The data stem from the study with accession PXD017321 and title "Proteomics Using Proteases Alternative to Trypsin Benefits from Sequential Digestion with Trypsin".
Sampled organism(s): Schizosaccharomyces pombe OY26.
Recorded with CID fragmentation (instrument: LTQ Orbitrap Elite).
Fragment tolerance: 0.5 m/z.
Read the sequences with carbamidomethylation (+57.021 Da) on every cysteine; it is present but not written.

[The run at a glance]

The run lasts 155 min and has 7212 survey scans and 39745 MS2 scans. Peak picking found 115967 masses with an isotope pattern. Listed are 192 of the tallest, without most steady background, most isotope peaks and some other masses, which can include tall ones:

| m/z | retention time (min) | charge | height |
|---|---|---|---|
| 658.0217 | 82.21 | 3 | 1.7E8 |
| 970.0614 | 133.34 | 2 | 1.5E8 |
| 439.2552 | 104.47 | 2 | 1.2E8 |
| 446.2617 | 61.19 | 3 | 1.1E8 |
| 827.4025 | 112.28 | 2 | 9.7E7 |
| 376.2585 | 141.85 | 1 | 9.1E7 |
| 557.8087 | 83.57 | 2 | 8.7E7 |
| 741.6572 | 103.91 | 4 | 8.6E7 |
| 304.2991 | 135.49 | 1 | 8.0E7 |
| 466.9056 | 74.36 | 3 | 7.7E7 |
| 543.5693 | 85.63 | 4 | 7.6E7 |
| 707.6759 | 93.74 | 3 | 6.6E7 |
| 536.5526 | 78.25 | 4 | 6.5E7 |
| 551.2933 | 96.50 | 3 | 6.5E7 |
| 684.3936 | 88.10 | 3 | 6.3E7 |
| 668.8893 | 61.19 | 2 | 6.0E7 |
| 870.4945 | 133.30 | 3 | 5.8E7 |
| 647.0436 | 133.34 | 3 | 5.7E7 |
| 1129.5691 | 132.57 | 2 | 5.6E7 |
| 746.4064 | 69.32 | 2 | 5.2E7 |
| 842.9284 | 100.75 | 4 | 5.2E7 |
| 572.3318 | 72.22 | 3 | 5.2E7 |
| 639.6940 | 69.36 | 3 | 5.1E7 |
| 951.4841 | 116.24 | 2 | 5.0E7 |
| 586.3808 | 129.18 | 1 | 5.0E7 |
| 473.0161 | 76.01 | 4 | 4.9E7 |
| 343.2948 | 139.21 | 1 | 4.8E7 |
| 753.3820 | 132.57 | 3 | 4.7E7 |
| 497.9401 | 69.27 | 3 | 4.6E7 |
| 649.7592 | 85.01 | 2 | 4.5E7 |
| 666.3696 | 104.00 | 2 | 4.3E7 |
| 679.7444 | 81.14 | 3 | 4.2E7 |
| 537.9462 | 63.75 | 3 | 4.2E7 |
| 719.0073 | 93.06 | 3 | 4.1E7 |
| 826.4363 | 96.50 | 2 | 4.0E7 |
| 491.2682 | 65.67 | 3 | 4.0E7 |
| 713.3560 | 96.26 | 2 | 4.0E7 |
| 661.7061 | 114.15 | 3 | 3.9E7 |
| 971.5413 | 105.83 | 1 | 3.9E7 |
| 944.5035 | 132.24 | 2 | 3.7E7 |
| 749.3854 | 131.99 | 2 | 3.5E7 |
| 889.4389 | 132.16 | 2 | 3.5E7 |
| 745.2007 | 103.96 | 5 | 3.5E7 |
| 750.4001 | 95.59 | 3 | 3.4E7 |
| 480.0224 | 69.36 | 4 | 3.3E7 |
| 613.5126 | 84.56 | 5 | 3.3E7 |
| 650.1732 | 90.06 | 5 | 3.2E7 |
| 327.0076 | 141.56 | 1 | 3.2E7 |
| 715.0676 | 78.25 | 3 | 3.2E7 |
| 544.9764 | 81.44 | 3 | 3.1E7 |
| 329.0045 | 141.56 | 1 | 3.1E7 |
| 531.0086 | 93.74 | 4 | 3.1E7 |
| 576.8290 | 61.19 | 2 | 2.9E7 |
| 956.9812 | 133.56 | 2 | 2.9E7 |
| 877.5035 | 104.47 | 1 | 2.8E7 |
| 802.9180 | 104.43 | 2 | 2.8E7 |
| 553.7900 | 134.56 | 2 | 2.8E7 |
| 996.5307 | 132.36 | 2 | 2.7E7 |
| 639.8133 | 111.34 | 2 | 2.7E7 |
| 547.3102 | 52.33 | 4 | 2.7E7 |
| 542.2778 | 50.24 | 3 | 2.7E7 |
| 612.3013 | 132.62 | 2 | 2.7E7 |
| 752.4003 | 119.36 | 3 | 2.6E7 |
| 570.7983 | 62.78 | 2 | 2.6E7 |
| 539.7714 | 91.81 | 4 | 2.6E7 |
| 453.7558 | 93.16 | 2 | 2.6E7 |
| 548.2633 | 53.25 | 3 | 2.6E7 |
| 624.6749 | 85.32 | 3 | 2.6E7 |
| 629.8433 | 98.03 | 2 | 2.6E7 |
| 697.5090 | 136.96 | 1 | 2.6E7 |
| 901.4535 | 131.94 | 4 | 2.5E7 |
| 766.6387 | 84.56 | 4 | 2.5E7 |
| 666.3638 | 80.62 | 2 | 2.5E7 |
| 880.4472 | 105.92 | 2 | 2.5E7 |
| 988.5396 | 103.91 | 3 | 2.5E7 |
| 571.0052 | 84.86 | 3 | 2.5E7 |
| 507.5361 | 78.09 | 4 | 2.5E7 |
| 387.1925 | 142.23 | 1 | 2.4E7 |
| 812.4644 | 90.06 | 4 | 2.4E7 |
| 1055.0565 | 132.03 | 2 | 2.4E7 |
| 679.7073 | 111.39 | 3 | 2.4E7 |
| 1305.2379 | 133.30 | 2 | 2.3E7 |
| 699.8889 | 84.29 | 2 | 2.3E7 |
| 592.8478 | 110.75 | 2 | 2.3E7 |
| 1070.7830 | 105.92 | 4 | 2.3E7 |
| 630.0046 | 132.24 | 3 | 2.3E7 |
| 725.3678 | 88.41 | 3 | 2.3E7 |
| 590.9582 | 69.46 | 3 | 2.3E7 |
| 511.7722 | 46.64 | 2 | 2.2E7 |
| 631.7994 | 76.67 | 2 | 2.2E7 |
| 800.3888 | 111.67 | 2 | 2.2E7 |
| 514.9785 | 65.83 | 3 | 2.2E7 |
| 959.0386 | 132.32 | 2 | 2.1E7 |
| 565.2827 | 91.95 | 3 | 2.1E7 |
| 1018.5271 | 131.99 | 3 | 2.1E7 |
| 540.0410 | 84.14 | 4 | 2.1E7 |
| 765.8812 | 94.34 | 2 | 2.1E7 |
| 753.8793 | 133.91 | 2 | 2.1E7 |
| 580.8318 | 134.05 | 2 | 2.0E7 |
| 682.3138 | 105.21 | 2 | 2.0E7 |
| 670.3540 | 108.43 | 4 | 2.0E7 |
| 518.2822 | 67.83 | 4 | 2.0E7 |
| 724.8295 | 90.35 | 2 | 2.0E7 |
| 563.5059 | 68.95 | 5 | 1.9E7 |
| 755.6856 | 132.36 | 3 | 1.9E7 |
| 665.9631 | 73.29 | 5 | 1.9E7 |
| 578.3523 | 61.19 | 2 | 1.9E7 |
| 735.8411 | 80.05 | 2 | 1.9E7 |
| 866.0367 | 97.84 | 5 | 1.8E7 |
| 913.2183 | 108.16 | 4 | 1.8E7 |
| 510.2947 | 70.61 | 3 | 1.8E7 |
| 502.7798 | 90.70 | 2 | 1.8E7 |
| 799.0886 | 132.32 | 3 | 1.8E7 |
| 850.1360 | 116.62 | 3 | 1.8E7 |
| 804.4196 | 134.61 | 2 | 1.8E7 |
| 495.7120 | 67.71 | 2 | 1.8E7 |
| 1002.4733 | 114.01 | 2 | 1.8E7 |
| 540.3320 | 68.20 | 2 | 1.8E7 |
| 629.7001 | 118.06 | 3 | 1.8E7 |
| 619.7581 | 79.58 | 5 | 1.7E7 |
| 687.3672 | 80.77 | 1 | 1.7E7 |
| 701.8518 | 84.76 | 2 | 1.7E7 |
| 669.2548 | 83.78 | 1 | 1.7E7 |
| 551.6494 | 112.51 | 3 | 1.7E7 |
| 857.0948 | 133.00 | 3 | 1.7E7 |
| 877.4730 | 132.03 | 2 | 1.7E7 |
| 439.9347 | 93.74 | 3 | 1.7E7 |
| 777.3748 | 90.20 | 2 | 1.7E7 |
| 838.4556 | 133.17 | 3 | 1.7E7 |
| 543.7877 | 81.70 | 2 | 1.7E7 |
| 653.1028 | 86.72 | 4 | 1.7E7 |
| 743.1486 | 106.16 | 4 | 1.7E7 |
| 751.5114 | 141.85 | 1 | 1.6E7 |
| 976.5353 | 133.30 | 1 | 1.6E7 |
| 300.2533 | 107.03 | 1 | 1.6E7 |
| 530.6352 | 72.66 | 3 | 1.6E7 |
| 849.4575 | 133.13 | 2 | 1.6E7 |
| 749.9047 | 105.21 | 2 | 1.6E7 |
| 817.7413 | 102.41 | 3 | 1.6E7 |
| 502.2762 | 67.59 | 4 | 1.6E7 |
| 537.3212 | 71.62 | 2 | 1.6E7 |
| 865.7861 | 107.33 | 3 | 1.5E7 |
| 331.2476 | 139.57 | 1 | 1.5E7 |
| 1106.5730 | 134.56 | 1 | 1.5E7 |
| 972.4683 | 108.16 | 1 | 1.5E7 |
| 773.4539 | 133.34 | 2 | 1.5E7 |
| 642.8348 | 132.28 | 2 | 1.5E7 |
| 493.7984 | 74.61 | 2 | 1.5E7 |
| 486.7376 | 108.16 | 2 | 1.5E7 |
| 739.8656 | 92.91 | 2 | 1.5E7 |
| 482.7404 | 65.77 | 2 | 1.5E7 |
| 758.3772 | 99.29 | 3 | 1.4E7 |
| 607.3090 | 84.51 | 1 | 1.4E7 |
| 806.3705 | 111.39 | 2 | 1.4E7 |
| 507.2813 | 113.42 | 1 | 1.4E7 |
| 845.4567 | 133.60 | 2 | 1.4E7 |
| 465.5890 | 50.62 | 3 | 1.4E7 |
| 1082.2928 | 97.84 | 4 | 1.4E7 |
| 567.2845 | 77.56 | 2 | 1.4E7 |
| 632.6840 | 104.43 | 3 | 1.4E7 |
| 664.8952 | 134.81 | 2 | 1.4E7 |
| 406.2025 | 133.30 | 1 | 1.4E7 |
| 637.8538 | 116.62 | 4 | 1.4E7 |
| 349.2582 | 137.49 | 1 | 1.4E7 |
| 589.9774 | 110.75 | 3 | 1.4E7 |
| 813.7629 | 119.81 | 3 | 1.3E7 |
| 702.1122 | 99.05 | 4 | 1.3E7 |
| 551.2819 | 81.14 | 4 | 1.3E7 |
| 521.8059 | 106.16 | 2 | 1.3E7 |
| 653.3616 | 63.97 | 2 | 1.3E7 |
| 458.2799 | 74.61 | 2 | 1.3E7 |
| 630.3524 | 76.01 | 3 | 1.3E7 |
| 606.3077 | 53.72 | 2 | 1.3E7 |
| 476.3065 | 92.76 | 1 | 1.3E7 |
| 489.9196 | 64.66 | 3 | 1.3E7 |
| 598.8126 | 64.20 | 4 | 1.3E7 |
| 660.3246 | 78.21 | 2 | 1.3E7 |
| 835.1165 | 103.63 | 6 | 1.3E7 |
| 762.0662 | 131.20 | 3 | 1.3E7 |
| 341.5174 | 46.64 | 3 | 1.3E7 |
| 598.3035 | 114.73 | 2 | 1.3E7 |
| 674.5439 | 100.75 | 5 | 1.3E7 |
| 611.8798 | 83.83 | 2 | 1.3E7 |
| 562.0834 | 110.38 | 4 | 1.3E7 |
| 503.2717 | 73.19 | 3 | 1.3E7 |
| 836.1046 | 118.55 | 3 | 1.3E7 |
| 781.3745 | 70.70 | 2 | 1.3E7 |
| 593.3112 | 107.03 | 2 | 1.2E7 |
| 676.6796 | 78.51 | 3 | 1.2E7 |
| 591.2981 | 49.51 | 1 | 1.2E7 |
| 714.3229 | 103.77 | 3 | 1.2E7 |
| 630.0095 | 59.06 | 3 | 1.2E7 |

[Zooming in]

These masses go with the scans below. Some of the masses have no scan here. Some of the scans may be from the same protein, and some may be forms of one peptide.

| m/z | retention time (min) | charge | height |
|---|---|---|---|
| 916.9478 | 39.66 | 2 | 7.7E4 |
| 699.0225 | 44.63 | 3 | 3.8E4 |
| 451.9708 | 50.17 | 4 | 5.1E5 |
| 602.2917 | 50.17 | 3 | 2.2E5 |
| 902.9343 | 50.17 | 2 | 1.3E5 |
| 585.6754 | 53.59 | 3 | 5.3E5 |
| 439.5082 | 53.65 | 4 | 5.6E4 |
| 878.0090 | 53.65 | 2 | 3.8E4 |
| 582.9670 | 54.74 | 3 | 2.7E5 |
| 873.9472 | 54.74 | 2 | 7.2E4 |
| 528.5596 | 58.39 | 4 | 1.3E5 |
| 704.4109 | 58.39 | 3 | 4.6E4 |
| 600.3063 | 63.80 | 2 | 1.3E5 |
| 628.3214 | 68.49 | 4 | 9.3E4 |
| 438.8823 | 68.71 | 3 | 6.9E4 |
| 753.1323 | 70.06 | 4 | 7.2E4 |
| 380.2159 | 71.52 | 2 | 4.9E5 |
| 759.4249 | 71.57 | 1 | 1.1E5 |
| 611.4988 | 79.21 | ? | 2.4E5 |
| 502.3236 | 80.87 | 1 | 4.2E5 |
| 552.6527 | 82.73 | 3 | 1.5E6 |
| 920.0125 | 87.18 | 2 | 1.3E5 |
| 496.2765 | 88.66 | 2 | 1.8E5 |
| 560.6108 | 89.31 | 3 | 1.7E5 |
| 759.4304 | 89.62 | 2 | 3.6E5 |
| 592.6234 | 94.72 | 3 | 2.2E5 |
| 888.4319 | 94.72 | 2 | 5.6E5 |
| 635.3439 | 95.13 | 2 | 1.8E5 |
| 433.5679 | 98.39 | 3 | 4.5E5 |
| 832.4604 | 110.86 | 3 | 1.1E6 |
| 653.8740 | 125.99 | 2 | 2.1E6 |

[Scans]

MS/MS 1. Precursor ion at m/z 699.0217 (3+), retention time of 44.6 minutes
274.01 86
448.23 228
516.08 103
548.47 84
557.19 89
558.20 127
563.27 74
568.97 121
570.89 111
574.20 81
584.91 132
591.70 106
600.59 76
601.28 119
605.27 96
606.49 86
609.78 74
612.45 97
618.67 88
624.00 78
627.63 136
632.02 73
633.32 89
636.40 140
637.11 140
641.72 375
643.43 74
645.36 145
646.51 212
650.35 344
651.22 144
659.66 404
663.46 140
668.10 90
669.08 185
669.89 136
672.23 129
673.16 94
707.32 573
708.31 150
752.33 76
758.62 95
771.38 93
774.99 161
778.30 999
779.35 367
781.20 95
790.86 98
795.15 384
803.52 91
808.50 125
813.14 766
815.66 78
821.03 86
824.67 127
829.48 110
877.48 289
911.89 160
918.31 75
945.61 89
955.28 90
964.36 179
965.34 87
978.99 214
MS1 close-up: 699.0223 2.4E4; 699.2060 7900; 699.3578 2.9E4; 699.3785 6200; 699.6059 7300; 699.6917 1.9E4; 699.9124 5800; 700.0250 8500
Fragment ions:
448.23	y4+
563.27	y5+ +D
650.35	y6+ +S
707.32	y7+ +G
778.30	y8+ +A
877.48	y9+ +V
964.36	y10+ +S
274.01	b2+ +SW
829.48	b7+
609.78	b11++
659.66	b12++ +V
824.67	b16++
815.66	b16-H2O++
651.22	y6+ isotope
708.31	y7+ isotope
779.35	y8+ isotope
965.34	y10+ isotope
Call: SWVRKTASNTSVAGSDSVSR
Confidence: confident, 99%
Also possible: none

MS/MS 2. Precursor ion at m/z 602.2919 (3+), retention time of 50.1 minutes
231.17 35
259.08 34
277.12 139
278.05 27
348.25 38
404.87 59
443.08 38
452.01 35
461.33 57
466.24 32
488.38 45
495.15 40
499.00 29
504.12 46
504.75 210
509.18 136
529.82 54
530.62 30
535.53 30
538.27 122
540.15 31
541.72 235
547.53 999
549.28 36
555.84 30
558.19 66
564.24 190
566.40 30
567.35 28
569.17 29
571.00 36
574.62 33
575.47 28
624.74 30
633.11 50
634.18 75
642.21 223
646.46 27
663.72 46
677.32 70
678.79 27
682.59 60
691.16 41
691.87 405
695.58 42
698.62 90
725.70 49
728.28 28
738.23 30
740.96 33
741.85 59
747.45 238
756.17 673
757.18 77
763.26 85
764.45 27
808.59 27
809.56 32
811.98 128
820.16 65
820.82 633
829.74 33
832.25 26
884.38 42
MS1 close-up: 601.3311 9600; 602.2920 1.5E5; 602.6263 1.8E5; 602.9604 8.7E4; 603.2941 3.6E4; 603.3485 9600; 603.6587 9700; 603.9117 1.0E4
Fragment ions:
747.45	y6+
884.38	y7+ +H
566.40	b5+
756.17	b13++
820.82	b14++ +E
547.53	b14+++
277.12	y2-H2O+
538.27	a5+
564.24	y14+++ or b10-H2O++
642.21	b11++ or y5-H2O+
Call: DAKNHEILHSHVEEF
Confidence: confident, 99%
Also possible: none

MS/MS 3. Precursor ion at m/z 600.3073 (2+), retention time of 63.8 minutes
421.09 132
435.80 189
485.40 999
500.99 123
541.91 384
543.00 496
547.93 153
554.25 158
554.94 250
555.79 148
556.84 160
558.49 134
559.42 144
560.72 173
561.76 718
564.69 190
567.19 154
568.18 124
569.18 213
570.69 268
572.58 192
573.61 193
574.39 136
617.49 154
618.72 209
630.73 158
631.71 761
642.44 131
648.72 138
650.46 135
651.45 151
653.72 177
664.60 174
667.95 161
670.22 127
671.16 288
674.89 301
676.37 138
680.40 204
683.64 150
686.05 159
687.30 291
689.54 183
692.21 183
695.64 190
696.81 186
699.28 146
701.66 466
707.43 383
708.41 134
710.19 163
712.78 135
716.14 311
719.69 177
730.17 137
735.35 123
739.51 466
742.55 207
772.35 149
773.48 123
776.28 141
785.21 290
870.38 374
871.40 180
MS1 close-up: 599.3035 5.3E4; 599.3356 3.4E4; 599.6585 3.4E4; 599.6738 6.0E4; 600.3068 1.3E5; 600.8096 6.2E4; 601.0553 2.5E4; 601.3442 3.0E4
Fragment ions:
707.43	y6+
870.38	y7+ +Y
485.40	y8++ +V
543.00	y9++ +D
708.41	y6+ isotope
871.40	y7+ isotope
Call: DDVYIRGFSK
Confidence: tentative, 60%
Also possible: something else, tentative, 40%

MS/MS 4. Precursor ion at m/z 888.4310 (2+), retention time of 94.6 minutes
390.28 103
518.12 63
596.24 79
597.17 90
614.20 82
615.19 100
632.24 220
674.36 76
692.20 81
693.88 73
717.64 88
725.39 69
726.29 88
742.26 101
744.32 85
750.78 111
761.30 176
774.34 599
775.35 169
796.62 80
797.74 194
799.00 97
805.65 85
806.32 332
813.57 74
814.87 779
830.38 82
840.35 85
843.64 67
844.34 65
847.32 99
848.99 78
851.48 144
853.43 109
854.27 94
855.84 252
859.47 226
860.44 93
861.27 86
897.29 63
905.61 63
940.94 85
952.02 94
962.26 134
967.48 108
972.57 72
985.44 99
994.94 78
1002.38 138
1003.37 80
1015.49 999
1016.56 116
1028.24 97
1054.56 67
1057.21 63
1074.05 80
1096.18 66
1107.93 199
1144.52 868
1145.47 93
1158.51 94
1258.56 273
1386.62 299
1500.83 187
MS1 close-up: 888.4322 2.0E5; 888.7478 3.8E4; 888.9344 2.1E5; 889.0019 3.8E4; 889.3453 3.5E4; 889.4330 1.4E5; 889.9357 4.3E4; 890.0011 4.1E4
Fragment ions:
518.12	y4+
632.24	y5+ +N
761.30	y6+ +E
1002.38	y8+ +LQ
1158.51	y9+ +R
774.34	b6+
1015.49	b8+ +LQ
1144.52	b9+ +E
1258.56	b10+ +N
1386.62	b11+ +Q
693.88	b11++
1500.83	b12+ +N
750.78	b12++
814.87	b13++ +Q
614.20	y5-H2O+
615.19	y5-NH3+
859.47	a7+
775.35	b6+ isotope
1003.37	y8+ isotope
1016.56	b8+ isotope
1145.47	b9+ isotope
Call: DLIFERLQENQNQE
Confidence: confident, 99%
Also possible: none

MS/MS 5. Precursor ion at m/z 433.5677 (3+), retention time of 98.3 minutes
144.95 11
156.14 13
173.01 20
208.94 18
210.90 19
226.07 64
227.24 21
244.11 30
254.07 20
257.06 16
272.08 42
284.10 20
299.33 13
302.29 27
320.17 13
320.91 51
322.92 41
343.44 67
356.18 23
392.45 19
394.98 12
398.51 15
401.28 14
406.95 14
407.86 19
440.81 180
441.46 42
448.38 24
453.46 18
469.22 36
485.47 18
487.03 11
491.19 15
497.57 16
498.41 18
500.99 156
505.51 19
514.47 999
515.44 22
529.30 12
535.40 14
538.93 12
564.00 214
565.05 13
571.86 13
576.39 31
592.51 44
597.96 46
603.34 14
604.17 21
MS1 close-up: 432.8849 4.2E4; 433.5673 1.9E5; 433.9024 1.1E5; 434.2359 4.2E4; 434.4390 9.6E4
Fragment ions:
356.18	y3+ +VTH
469.22	y4+ +L
440.81	y7++ +PWK
514.47	y8++ +F
564.00	y9++ +V
592.51	y10++ +G
173.01	b2+ +DG
272.08	b3+ +V
244.11	a3+
Call: DGVFPWKLVTH
Confidence: confident, 99%
Also possible: none

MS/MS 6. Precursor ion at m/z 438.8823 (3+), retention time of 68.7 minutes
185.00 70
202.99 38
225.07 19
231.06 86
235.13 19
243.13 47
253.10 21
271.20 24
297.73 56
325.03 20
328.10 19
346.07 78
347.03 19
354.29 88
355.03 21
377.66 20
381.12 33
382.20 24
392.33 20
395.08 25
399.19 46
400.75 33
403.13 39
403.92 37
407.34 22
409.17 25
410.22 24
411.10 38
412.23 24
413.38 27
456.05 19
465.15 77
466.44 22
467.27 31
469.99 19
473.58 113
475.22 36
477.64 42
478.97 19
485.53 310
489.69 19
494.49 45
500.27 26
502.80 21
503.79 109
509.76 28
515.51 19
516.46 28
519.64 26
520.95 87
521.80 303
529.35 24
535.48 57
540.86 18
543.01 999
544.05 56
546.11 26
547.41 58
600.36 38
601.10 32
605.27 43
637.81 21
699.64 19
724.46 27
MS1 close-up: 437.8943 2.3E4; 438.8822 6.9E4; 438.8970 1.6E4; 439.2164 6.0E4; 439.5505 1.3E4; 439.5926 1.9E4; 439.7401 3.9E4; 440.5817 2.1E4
Fragment ions:
381.12	y3+ +FSK
354.29	y6++ +IRG
485.53	y8++ +VY
543.01	y9++ +D
231.06	b2+ +DD
346.07	b3+ +D
Call: DDDVYIRGFSK
Confidence: fairly confident, 95%
Also possible: none

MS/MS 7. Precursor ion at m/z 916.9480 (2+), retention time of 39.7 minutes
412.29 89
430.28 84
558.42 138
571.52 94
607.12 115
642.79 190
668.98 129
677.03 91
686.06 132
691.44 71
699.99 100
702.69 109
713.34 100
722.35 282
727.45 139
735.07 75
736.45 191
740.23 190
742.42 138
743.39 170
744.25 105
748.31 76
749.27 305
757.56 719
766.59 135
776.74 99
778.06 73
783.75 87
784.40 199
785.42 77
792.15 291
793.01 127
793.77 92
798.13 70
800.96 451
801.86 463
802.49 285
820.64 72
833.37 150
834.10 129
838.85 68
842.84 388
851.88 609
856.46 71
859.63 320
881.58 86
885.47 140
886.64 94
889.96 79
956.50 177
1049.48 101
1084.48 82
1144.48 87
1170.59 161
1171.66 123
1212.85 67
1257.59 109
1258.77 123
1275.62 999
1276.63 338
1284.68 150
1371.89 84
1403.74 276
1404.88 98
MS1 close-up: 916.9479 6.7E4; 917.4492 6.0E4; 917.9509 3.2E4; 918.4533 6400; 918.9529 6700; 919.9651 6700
Fragment ions:
1049.48	y10+
1275.62	y12+ +PE
1403.74	y13+ +K
766.59	y14++ +K
801.86	y15++ +A
859.63	y16++ +D
430.28	b4+
558.42	b5+ +K
784.40	b7+ +PE
1170.59	b10+ +KEE
1284.68	b11+ +N
642.79	b11++
800.96	b15++
851.88	b16++ +T
1257.59	y12-H2O+
412.29	b4-H2O+
757.56	b14++ or y14-H2O++
785.42	b7+ isotope
1171.66	b10+ isotope
1276.63	y12+ isotope
1404.88	y13+ isotope
Call: DDAKKPEKEENSAASTL
Confidence: confident, 99%
Also possible: none

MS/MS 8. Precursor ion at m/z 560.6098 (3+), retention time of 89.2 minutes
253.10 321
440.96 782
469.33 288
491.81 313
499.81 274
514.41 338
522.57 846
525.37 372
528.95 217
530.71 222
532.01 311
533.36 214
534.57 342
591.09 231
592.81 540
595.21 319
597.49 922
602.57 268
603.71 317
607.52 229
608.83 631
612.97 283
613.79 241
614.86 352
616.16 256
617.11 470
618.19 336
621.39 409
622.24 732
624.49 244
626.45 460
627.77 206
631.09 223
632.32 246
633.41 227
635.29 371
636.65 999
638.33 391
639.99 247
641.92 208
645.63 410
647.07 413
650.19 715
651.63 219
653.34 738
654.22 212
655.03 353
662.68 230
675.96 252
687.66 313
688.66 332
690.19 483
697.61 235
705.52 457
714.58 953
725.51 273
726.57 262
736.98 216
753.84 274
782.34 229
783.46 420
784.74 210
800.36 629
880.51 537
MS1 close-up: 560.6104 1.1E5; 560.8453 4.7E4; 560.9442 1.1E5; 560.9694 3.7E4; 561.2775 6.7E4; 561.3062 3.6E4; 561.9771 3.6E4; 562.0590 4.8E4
Compared with scan 5, this peptide measures about 381.13 Da heavier. The peaks in common include that scan's y4+, y7++ and y8++. Shifted by that mass: that scan's b3+ to 653.34 (b6+ here).
Fragment ions:
469.33	y4+
597.49	y5+ +K
783.46	y6+ +W
880.51	y7+ +P
440.96	y7++
514.41	y8++ +F
650.19	y11++ +DGV
714.58	y12++ +E
253.10	b2+ +DH
653.34	b6+
800.36	b7+ +F
635.29	b6-H2O+
782.34	b7-H2O+
533.36	b9-H2O++
654.22	b6+ isotope
Call: DHEDGVFPWKLVTH
Confidence: confident, 99%
Also possible: none

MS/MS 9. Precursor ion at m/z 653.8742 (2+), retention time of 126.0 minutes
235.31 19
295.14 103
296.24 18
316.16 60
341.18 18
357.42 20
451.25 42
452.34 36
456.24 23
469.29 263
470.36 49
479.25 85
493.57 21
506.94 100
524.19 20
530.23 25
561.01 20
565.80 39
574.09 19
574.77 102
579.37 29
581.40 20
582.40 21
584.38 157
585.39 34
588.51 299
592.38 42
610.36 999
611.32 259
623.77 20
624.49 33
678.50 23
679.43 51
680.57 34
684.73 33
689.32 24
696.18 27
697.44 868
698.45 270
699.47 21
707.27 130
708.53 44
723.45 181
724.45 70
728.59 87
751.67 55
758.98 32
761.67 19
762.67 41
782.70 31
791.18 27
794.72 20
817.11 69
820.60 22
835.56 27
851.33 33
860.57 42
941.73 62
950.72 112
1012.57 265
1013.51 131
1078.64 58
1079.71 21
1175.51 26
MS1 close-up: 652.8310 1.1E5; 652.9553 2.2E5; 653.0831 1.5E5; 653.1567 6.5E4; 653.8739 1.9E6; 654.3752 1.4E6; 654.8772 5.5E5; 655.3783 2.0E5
Fragment ions:
295.14	y2+ +YL
610.36	y5+ +PFA
723.45	y6+ +I
950.72	y8+ +VQ
1078.64	y9+ +K
456.24	b4+
584.38	b5+ +Q
697.44	b6+ +I
941.73	b8+ +PF
1012.57	b9+ +A
506.94	b9++
588.51	b10++ +Y
592.38	y5-H2O+
679.43	b6-H2O+
585.39	b5+ isotope
611.32	y5+ isotope
698.45	b6+ isotope
724.45	y6+ isotope
1013.51	b9+ isotope
1079.71	y9+ isotope
Call: DLKVQIPFAYL
Confidence: confident, 99%
Also possible: none

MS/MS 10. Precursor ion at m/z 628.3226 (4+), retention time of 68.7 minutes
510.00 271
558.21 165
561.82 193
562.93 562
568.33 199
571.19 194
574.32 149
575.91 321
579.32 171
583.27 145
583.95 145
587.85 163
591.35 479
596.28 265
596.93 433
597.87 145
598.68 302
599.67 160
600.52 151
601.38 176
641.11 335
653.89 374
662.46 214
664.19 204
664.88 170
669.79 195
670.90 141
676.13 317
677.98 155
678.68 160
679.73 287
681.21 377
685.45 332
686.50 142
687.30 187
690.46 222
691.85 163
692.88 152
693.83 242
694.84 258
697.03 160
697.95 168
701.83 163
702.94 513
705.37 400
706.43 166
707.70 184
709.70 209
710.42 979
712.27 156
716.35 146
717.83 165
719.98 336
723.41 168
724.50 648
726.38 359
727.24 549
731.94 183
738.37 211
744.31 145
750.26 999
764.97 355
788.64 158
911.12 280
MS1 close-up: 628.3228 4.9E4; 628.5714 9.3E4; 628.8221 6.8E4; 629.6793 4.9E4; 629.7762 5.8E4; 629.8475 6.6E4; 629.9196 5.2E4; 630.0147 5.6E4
Fragment ions:
591.35	y5+
690.46	y6+ +V
681.21	y13++
750.26	y21+++
575.91	b10++
911.12	b17++
Call: DFPAQYSKNVIGKNGSNVSSLRE
Confidence: confident, 99%
Also possible: none

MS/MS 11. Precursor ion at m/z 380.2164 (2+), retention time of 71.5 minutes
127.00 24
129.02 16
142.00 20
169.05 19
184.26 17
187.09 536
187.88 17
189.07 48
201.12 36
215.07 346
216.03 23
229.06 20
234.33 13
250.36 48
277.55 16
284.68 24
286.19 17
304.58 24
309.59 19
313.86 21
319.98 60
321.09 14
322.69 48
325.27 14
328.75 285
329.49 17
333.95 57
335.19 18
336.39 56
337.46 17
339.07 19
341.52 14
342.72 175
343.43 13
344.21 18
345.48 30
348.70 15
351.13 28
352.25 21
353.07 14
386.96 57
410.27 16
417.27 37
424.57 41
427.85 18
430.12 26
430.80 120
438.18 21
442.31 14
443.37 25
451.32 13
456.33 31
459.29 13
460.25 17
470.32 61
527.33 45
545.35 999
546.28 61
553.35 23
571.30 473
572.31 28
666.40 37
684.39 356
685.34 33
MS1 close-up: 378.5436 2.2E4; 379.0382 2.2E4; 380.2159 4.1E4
Fragment ions:
189.07	y2+ +IG
417.27	y4+ +ID
545.35	y5+ +K
322.69	y6++ +V
215.07	b2+ +DV
456.33	b4+ +KI
571.30	b5+ +D
684.39	b6+ +I
342.72	b6++
527.33	y5-H2O+
438.18	b4-H2O+
553.35	b5-H2O+
666.40	b6-H2O+
187.09	a2+
546.28	y5+ isotope
572.31	b5+ isotope
685.34	b6+ isotope
Call: DVKIDIG
Confidence: confident, 99%
Also possible: none

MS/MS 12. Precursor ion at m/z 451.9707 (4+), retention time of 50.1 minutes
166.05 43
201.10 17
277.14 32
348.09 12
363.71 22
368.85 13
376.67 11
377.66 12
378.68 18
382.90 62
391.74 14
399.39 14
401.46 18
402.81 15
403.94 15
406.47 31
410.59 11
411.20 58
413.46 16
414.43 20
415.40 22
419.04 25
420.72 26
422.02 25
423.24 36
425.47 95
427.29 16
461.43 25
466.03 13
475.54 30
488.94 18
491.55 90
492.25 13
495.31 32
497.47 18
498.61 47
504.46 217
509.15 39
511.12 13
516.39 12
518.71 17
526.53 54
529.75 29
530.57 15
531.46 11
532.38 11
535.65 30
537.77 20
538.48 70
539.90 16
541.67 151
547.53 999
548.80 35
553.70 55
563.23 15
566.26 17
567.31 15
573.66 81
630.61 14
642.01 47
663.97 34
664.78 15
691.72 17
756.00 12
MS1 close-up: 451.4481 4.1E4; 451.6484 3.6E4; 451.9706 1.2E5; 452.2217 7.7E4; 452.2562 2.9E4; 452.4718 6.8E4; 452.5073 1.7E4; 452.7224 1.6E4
Fragment ions:
166.05	y1+ +F
529.75	b9++
573.66	b10++ +S
642.01	b11++ +H
504.46	b13+++ +VE
547.53	b14+++ +E
277.14	y2-H2O+
411.20	b4-H2O+
541.67	b14-H2O+++ or b14-NH3+++
Call: DAKNHEILHSHVEEF
Confidence: confident, 99%
Also possible: none

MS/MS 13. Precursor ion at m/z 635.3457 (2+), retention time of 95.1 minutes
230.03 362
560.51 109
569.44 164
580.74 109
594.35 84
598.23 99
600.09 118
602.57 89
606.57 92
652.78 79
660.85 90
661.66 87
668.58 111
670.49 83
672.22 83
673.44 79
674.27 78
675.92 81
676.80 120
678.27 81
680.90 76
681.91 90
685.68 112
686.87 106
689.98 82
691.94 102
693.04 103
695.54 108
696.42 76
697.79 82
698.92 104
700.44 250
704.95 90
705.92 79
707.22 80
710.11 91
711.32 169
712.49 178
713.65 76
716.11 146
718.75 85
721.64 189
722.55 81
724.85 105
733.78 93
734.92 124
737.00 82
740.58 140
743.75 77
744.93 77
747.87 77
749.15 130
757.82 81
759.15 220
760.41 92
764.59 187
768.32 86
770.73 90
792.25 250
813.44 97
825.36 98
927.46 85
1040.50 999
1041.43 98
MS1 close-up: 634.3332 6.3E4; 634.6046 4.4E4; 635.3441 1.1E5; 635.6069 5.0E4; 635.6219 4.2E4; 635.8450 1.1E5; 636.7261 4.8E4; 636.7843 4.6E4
Fragment ions:
230.03	y2+ +PN
712.49	y6+
825.36	y7+ +L
813.44	b7+
927.46	b8+ +N
1040.50	b9+ +I
713.65	y6+ isotope
1041.43	b9+ isotope
Call: DDTILRVNIPN
Confidence: fairly confident, 90%
Also possible: none

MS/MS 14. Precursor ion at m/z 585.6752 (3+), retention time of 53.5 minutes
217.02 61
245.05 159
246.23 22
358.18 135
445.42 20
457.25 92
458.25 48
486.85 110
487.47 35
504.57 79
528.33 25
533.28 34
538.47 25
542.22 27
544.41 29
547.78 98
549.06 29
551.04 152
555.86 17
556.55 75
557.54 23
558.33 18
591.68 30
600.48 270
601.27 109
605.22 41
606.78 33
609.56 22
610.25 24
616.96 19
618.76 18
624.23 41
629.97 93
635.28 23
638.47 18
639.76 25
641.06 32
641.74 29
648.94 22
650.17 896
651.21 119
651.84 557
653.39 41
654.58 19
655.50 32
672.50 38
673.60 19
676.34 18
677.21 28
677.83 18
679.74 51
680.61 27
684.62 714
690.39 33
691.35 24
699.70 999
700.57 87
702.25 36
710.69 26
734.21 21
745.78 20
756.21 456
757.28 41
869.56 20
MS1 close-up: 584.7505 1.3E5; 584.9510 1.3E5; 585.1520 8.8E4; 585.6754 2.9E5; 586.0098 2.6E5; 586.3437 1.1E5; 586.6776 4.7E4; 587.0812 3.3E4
Fragment ions:
445.42	y4+
544.41	y5+ +V
672.50	y7+ +AG
486.85	y10++ +GSR
551.04	y11++ +Q
600.48	y12++ +V
650.17	y13++ +V
699.70	y14++ +V
756.21	y15++ +I
547.78	y16+++ +E
245.05	b2+ +DE
358.18	b3+ +I
457.25	b4+ +V
673.60	y7+ isotope
Call: DEIVVVQGSRAGVVKAK
Confidence: confident, 99%
Also possible: none

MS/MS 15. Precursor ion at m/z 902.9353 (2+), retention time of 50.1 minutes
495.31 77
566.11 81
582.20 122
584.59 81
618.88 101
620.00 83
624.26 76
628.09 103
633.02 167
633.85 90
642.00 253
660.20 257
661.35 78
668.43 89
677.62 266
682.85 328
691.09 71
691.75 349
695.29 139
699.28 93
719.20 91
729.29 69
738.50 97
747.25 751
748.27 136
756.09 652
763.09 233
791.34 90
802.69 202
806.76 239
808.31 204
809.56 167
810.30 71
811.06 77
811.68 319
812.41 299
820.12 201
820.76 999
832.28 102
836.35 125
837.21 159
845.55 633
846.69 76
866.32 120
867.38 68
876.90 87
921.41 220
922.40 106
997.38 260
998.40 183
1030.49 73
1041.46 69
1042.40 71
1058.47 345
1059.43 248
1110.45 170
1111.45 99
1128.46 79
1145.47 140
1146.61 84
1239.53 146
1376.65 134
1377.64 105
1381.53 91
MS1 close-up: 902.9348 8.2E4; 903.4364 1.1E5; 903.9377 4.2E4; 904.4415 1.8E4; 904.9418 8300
Same neutral mass as scan 2, in a different charge state and at about the same time. The peaks in common include that scan's b5+, b13++ and y6+.
Fragment ions:
660.20	y5+
747.25	y6+ +S
997.38	y8+ +LH
1110.45	y9+ +I
1239.53	y10+ +E
1376.65	y11+ +H
810.30	y13++ +KN
845.55	y14++ +A
566.11	b5+
695.29	b6+ +E
808.31	b7+ +I
921.41	b8+ +L
1058.47	b9+ +H
1145.47	b10+ +S
1381.53	b12+ +HV
691.75	b12++
756.09	b13++ +E
729.29	y6-H2O+
866.32	y7-H2O+
791.34	b7-NH3+
1041.46	b9-NH3+
1128.46	b10-NH3+
1030.49	a9+
661.35	y5+ isotope
748.27	y6+ isotope
867.38	y7-H2O+ isotope
922.40	b8+ isotope
998.40	y8+ isotope
1059.43	b9+ isotope
1111.45	y9+ isotope
1146.61	b10+ isotope
1377.64	y11+ isotope
Call: DAKNHEILHSHVEEF
Confidence: confident, 99%
Also possible: none

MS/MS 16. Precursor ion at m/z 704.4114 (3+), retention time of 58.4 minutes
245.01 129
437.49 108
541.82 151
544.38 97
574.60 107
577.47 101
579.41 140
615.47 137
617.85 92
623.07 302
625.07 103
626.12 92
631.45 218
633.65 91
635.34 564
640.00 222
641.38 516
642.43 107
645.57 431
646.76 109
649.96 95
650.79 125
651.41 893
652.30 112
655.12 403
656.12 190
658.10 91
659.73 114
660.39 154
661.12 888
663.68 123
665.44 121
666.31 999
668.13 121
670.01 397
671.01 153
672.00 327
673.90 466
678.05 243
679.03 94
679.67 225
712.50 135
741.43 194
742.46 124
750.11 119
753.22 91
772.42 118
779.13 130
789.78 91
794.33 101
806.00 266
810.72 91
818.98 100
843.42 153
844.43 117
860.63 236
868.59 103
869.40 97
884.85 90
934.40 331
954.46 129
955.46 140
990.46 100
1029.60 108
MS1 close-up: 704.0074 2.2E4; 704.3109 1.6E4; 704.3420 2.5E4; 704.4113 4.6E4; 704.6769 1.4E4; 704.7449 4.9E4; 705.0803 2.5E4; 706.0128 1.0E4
Fragment ions:
772.42	y7+
843.42	y8+ +A
1029.60	y10+ +SV
579.41	y11++ +K
672.00	y13++ +GK
884.85	y17++
666.31	y19+++ +EV
712.50	b6+
954.46	b9+ +GGK
541.82	b10++ +K
635.34	b12++ +SV
245.01	b2+ or y2+
623.07	y18+++ or b18+++
741.43	b15++ or a7+
934.40	y18++ or b18++
Call: DEVVIRGGKKSVAAAKQELL
Confidence: confident, 99%
Also possible: none

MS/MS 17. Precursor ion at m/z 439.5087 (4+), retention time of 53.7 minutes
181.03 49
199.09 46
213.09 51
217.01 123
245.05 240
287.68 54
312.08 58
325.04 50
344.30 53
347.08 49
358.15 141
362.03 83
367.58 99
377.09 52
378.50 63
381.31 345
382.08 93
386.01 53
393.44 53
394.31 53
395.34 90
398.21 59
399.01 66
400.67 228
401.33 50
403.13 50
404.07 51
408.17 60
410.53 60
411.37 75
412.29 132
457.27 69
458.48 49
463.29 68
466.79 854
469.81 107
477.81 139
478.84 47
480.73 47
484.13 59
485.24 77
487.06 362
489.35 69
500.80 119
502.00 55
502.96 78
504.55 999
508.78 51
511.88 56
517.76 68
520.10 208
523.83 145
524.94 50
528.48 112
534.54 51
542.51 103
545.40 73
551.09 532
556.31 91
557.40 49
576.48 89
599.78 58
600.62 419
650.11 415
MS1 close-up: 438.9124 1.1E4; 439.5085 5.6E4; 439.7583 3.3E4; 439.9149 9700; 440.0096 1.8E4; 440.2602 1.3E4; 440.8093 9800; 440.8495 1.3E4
The same neutral mass as scan 14, in a different charge state and at about the same time. Recurring here: that scan's b2+, b3+, b4+, y10++, y11++, y12++ and y13++.
Fragment ions:
487.06	y10++
551.09	y11++ +Q
600.62	y12++ +V
400.67	y12+++
650.11	y13++ +V
466.79	y14+++ +V
504.55	y15+++ +I
245.05	b2+ +DE
358.15	b3+ +I
457.27	b4+ +V
556.31	b5+ +V
542.51	b10++
477.81	y10-H2O++
217.01	a2+
Call: DEIVVVQGSRAGVVKAK
Confidence: confident, 99%
Also possible: none

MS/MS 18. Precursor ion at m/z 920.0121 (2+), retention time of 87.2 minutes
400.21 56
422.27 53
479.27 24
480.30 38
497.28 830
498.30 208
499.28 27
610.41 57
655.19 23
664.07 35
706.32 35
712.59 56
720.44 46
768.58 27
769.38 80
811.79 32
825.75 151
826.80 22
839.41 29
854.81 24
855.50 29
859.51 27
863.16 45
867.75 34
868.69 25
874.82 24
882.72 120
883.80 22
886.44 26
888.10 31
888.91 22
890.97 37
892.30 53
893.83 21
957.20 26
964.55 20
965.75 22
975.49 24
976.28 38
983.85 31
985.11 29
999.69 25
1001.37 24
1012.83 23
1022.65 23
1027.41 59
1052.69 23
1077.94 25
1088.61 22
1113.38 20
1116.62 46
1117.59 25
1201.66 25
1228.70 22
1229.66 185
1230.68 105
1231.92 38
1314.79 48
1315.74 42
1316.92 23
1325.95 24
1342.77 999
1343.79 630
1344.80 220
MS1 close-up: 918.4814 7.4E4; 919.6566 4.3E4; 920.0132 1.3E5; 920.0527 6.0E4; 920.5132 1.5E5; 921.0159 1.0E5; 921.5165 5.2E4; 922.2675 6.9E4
Fragment ions:
400.21	y4+
497.28	y5+ +P
610.41	y6+ +L
498.30	b4+
1116.62	b10+
1229.66	b11+ +I
1342.77	b12+ +L
769.38	b14++ +PP
825.75	b15++ +I
882.72	b16++ +N
479.27	y5-H2O+
1088.61	a10+
1201.66	a11+
1314.79	a12+
499.28	b4+ isotope
1117.59	b10+ isotope
1230.68	b11+ isotope
1343.79	b12+ isotope
Call: DILRKSGCSVILPPING
Confidence: confident, 99%
Also possible: none

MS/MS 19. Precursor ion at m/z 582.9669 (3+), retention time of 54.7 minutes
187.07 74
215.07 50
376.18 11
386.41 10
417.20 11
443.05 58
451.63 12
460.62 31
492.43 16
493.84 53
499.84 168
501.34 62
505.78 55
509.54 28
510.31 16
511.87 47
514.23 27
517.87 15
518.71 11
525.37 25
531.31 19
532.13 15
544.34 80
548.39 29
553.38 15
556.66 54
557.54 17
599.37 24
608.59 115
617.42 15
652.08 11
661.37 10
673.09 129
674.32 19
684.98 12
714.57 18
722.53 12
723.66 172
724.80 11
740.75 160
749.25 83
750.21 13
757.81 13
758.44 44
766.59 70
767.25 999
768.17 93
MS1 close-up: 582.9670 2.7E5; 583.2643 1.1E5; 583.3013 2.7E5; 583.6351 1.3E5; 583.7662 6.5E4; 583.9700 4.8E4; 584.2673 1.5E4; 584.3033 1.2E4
Fragment ions:
608.59	y12++
673.09	y13++ +E
723.66	y14++ +T
767.25	y15++ +S
215.07	b2+ +DV
599.37	y12-H2O++
514.23	b5-H2O+
187.07	a2+
Call: DVSTEETTPVSVRGAKA
Confidence: fairly confident, 90%
Also possible: none

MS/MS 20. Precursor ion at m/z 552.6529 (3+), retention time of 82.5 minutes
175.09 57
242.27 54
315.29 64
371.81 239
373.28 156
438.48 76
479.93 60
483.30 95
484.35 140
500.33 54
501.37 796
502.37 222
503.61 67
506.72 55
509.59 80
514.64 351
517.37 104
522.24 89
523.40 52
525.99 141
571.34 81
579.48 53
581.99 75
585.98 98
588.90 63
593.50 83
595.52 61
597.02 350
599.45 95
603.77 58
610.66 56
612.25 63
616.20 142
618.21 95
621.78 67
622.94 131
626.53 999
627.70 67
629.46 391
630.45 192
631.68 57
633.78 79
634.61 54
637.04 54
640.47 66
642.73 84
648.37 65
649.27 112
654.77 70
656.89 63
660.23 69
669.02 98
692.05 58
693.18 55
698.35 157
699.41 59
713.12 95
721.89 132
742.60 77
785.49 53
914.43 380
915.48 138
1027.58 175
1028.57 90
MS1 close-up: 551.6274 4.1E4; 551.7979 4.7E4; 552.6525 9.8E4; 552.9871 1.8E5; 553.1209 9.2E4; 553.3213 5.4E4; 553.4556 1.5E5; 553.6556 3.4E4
Fragment ions:
175.09	y1+ +R
373.28	y3+ +VV
501.37	y4+ +Q
629.46	y5+ +K
315.29	y5++
742.60	y6+ +I
371.81	y6++
479.93	y8++ +SE
656.89	y11++ +RVV
721.89	y12++ +E
500.33	b4+
599.45	b5+ +V
698.35	b6+ +V
785.49	b7+ +S
914.43	b8+ +E
1027.58	b9+ +I
642.73	b11++ +KQ
692.05	b12++ +V
484.35	y4-NH3+
571.34	a5+
483.30	b4-NH3+ or y4-H2O+
514.64	b9++ or y13+++
502.37	y4+ isotope
630.45	y5+ isotope
699.41	b6+ isotope
915.48	b8+ isotope
1028.57	b9+ isotope
Call: DVERVVSEIKQVVR
Confidence: confident, 99%
Also possible: none

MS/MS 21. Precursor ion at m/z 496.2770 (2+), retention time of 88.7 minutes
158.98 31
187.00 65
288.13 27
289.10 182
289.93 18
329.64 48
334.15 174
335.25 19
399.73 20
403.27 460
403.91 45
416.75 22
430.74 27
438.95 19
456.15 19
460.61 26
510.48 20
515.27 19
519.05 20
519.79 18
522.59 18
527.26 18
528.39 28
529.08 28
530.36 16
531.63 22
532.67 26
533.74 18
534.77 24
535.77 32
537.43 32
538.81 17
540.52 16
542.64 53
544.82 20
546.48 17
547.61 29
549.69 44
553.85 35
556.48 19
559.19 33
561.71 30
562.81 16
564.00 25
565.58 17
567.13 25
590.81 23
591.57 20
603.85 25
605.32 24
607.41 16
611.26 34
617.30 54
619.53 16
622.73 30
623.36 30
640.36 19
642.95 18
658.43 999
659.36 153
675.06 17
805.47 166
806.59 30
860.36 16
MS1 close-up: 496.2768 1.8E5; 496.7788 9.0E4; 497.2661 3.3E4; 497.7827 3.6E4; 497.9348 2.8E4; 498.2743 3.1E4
Fragment ions:
658.43	y6+
805.47	y7+ +F
403.27	y7++
187.00	b2+ +DA
334.15	b3+ +F
617.30	a6+
659.36	y6+ isotope
806.59	y7+ isotope
Call: DAFPTLLSK
Confidence: confident, 99%
Also possible: none

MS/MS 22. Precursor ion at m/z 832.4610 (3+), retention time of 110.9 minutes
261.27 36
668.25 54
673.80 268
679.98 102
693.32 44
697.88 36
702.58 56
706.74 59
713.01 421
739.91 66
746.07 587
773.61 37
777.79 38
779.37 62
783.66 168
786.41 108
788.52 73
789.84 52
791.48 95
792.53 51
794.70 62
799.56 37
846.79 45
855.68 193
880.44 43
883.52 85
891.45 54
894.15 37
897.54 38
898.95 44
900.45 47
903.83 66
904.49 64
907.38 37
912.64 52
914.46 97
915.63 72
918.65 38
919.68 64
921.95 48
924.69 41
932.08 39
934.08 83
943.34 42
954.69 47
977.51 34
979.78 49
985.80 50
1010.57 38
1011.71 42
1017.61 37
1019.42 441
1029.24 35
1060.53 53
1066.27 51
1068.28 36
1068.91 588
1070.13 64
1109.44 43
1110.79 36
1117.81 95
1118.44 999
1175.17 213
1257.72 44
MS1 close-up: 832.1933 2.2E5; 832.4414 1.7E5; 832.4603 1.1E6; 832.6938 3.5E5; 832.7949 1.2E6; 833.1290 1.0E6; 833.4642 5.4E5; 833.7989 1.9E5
Fragment ions:
261.27	y2+ +LE
786.41	y7+
914.46	y8+ +Q
1110.79	y10+ +PV
702.58	b6+
918.65	b8+ +DT
1257.72	b11+ +PEI
791.48	b14++ +KPV
855.68	b15++ +Q
954.69	b17++ +PT
1019.42	b18++ +E
679.98	b18+++
1068.91	b19++ +V
713.01	b19+++
1118.44	b20++ +V
746.07	b20+++
783.66	b21+++ +L
900.45	b8-H2O+
915.63	y8+ isotope
Call: DLKVFVDTPEIKPVQPTEVVLE
Confidence: confident, 99%
Also possible: none

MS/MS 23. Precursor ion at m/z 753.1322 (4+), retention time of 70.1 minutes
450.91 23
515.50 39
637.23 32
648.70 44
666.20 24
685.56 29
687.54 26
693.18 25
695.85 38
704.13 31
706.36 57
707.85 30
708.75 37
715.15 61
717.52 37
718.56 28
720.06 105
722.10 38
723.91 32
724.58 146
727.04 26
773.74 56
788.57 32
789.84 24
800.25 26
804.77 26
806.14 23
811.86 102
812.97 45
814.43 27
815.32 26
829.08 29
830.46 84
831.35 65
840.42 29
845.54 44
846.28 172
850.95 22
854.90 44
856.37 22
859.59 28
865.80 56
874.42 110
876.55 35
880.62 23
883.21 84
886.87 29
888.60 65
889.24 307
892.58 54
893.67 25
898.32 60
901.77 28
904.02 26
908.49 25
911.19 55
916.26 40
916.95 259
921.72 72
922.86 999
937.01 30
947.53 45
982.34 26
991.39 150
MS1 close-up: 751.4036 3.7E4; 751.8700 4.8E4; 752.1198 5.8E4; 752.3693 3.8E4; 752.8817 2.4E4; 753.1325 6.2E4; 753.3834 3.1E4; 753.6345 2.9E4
Fragment ions:
830.46	y15++
991.39	y18++ +SFS
922.86	y25+++
889.24	y24+++ or b24+++
Call: DKTETARLISFSNGNSEEERNSVVLRG at M+1
Confidence: fairly confident, 85%
Also possible: something else, doubtful, 15%

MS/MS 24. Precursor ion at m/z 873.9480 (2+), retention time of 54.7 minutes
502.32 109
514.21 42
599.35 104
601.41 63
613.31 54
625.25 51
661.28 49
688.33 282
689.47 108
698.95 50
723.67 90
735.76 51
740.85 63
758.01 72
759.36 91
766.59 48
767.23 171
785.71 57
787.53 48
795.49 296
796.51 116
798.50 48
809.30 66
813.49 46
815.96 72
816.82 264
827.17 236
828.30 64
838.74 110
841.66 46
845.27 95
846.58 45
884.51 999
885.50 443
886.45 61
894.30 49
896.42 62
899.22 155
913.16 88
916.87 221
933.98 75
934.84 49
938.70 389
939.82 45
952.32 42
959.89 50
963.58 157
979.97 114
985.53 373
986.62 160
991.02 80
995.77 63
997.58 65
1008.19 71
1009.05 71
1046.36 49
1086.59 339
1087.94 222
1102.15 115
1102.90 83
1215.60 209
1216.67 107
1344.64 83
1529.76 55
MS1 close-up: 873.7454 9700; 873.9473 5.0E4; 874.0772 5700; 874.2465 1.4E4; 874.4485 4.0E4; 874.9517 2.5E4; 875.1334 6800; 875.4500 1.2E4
Fragment ions:
502.32	y5+
601.41	y6+ +V
688.33	y7+ +S
787.53	y8+ +V
884.51	y9+ +P
985.53	y10+ +T
1086.59	y11+ +T
1215.60	y12+ +E
1344.64	y13+ +E
723.67	y14++ +T
661.28	b6+
1529.76	b15+
599.35	y12-H2O++
514.21	b5-H2O+
845.27	b8-H2O+
689.47	y7+ isotope
885.50	y9+ isotope
986.62	y10+ isotope
1216.67	y12+ isotope
Call: DVSTEETTPVSVRGAKA
Confidence: confident, 99%
Also possible: none

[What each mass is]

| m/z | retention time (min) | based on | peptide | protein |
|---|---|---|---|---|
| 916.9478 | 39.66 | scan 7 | DDAKKPEKEENSAASTL | vgl1 |
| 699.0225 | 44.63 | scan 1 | SWVRKTASNTSVAGSDSVSR | vgl1 |
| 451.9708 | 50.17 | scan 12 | DAKNHEILHSHVEEF | vgl1 |
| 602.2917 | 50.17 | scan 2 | DAKNHEILHSHVEEF | vgl1 |
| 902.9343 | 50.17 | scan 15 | DAKNHEILHSHVEEF | vgl1 |
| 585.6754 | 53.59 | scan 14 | DEIVVVQGSRAGVVKAK | vgl1 |
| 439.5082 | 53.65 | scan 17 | DEIVVVQGSRAGVVKAK | vgl1 |
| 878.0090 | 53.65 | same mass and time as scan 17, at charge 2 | DEIVVVQGSRAGVVKAK | vgl1 |
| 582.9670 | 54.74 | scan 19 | DVSTEETTPVSVRGAKA | vgl1 |
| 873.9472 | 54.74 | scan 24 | DVSTEETTPVSVRGAKA | vgl1 |
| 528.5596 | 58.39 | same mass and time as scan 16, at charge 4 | DEVVIRGGKKSVAAAKQELL | vgl1 |
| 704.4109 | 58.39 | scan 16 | DEVVIRGGKKSVAAAKQELL | vgl1 |
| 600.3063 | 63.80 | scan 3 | DDVYIRGFSK (uncertain) | vgl1, if the peptide is right |
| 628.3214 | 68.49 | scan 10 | DFPAQYSKNVIGKNGSNVSSLRE | vgl1 |
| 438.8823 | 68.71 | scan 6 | DDDVYIRGFSK | vgl1 |
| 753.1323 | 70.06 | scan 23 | DKTETARLISFSNGNSEEERNSVVLRG at M+1 | vgl1 |
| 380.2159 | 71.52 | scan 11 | DVKIDIG | vgl1 |
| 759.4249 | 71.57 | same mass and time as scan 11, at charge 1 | DVKIDIG | vgl1 |
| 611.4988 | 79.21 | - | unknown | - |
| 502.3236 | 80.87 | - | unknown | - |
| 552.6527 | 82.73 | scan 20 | DVERVVSEIKQVVR | vgl1 |
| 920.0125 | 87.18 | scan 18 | DILRKSGCSVILPPING | vgl1 |
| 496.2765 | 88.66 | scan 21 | DAFPTLLSK | vgl1 |
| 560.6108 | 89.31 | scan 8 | DHEDGVFPWKLVTH | vgl1 |
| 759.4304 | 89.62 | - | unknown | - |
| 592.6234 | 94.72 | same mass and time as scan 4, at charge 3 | DLIFERLQENQNQE | vgl1 |
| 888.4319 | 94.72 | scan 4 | DLIFERLQENQNQE | vgl1 |
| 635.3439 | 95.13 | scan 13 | DDTILRVNIPN | vgl1 |
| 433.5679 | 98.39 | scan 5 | DGVFPWKLVTH | vgl1 |
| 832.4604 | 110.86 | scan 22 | DLKVFVDTPEIKPVQPTEVVLE | vgl1 |
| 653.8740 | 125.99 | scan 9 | DLKVQIPFAYL | vgl1 |

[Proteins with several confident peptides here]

- Scans 1, 2, 4, 5, 6, 7, 8, 9, 10, 11, 12, 13, 14, 15, 16, 17, 18, 19, 20, 21, 22, 23 and 24: 19 peptides of Vigilin 1 (vgl1, O59810). These scans cover residues 97-105, 115-134, 284-300, 370-380, 441-457, 707-769, 807-817, 865-884, 925-948, 1002-1028, 1148-1183 and 1261-1291 of its 1291 residues. Scan 3 may belong here too.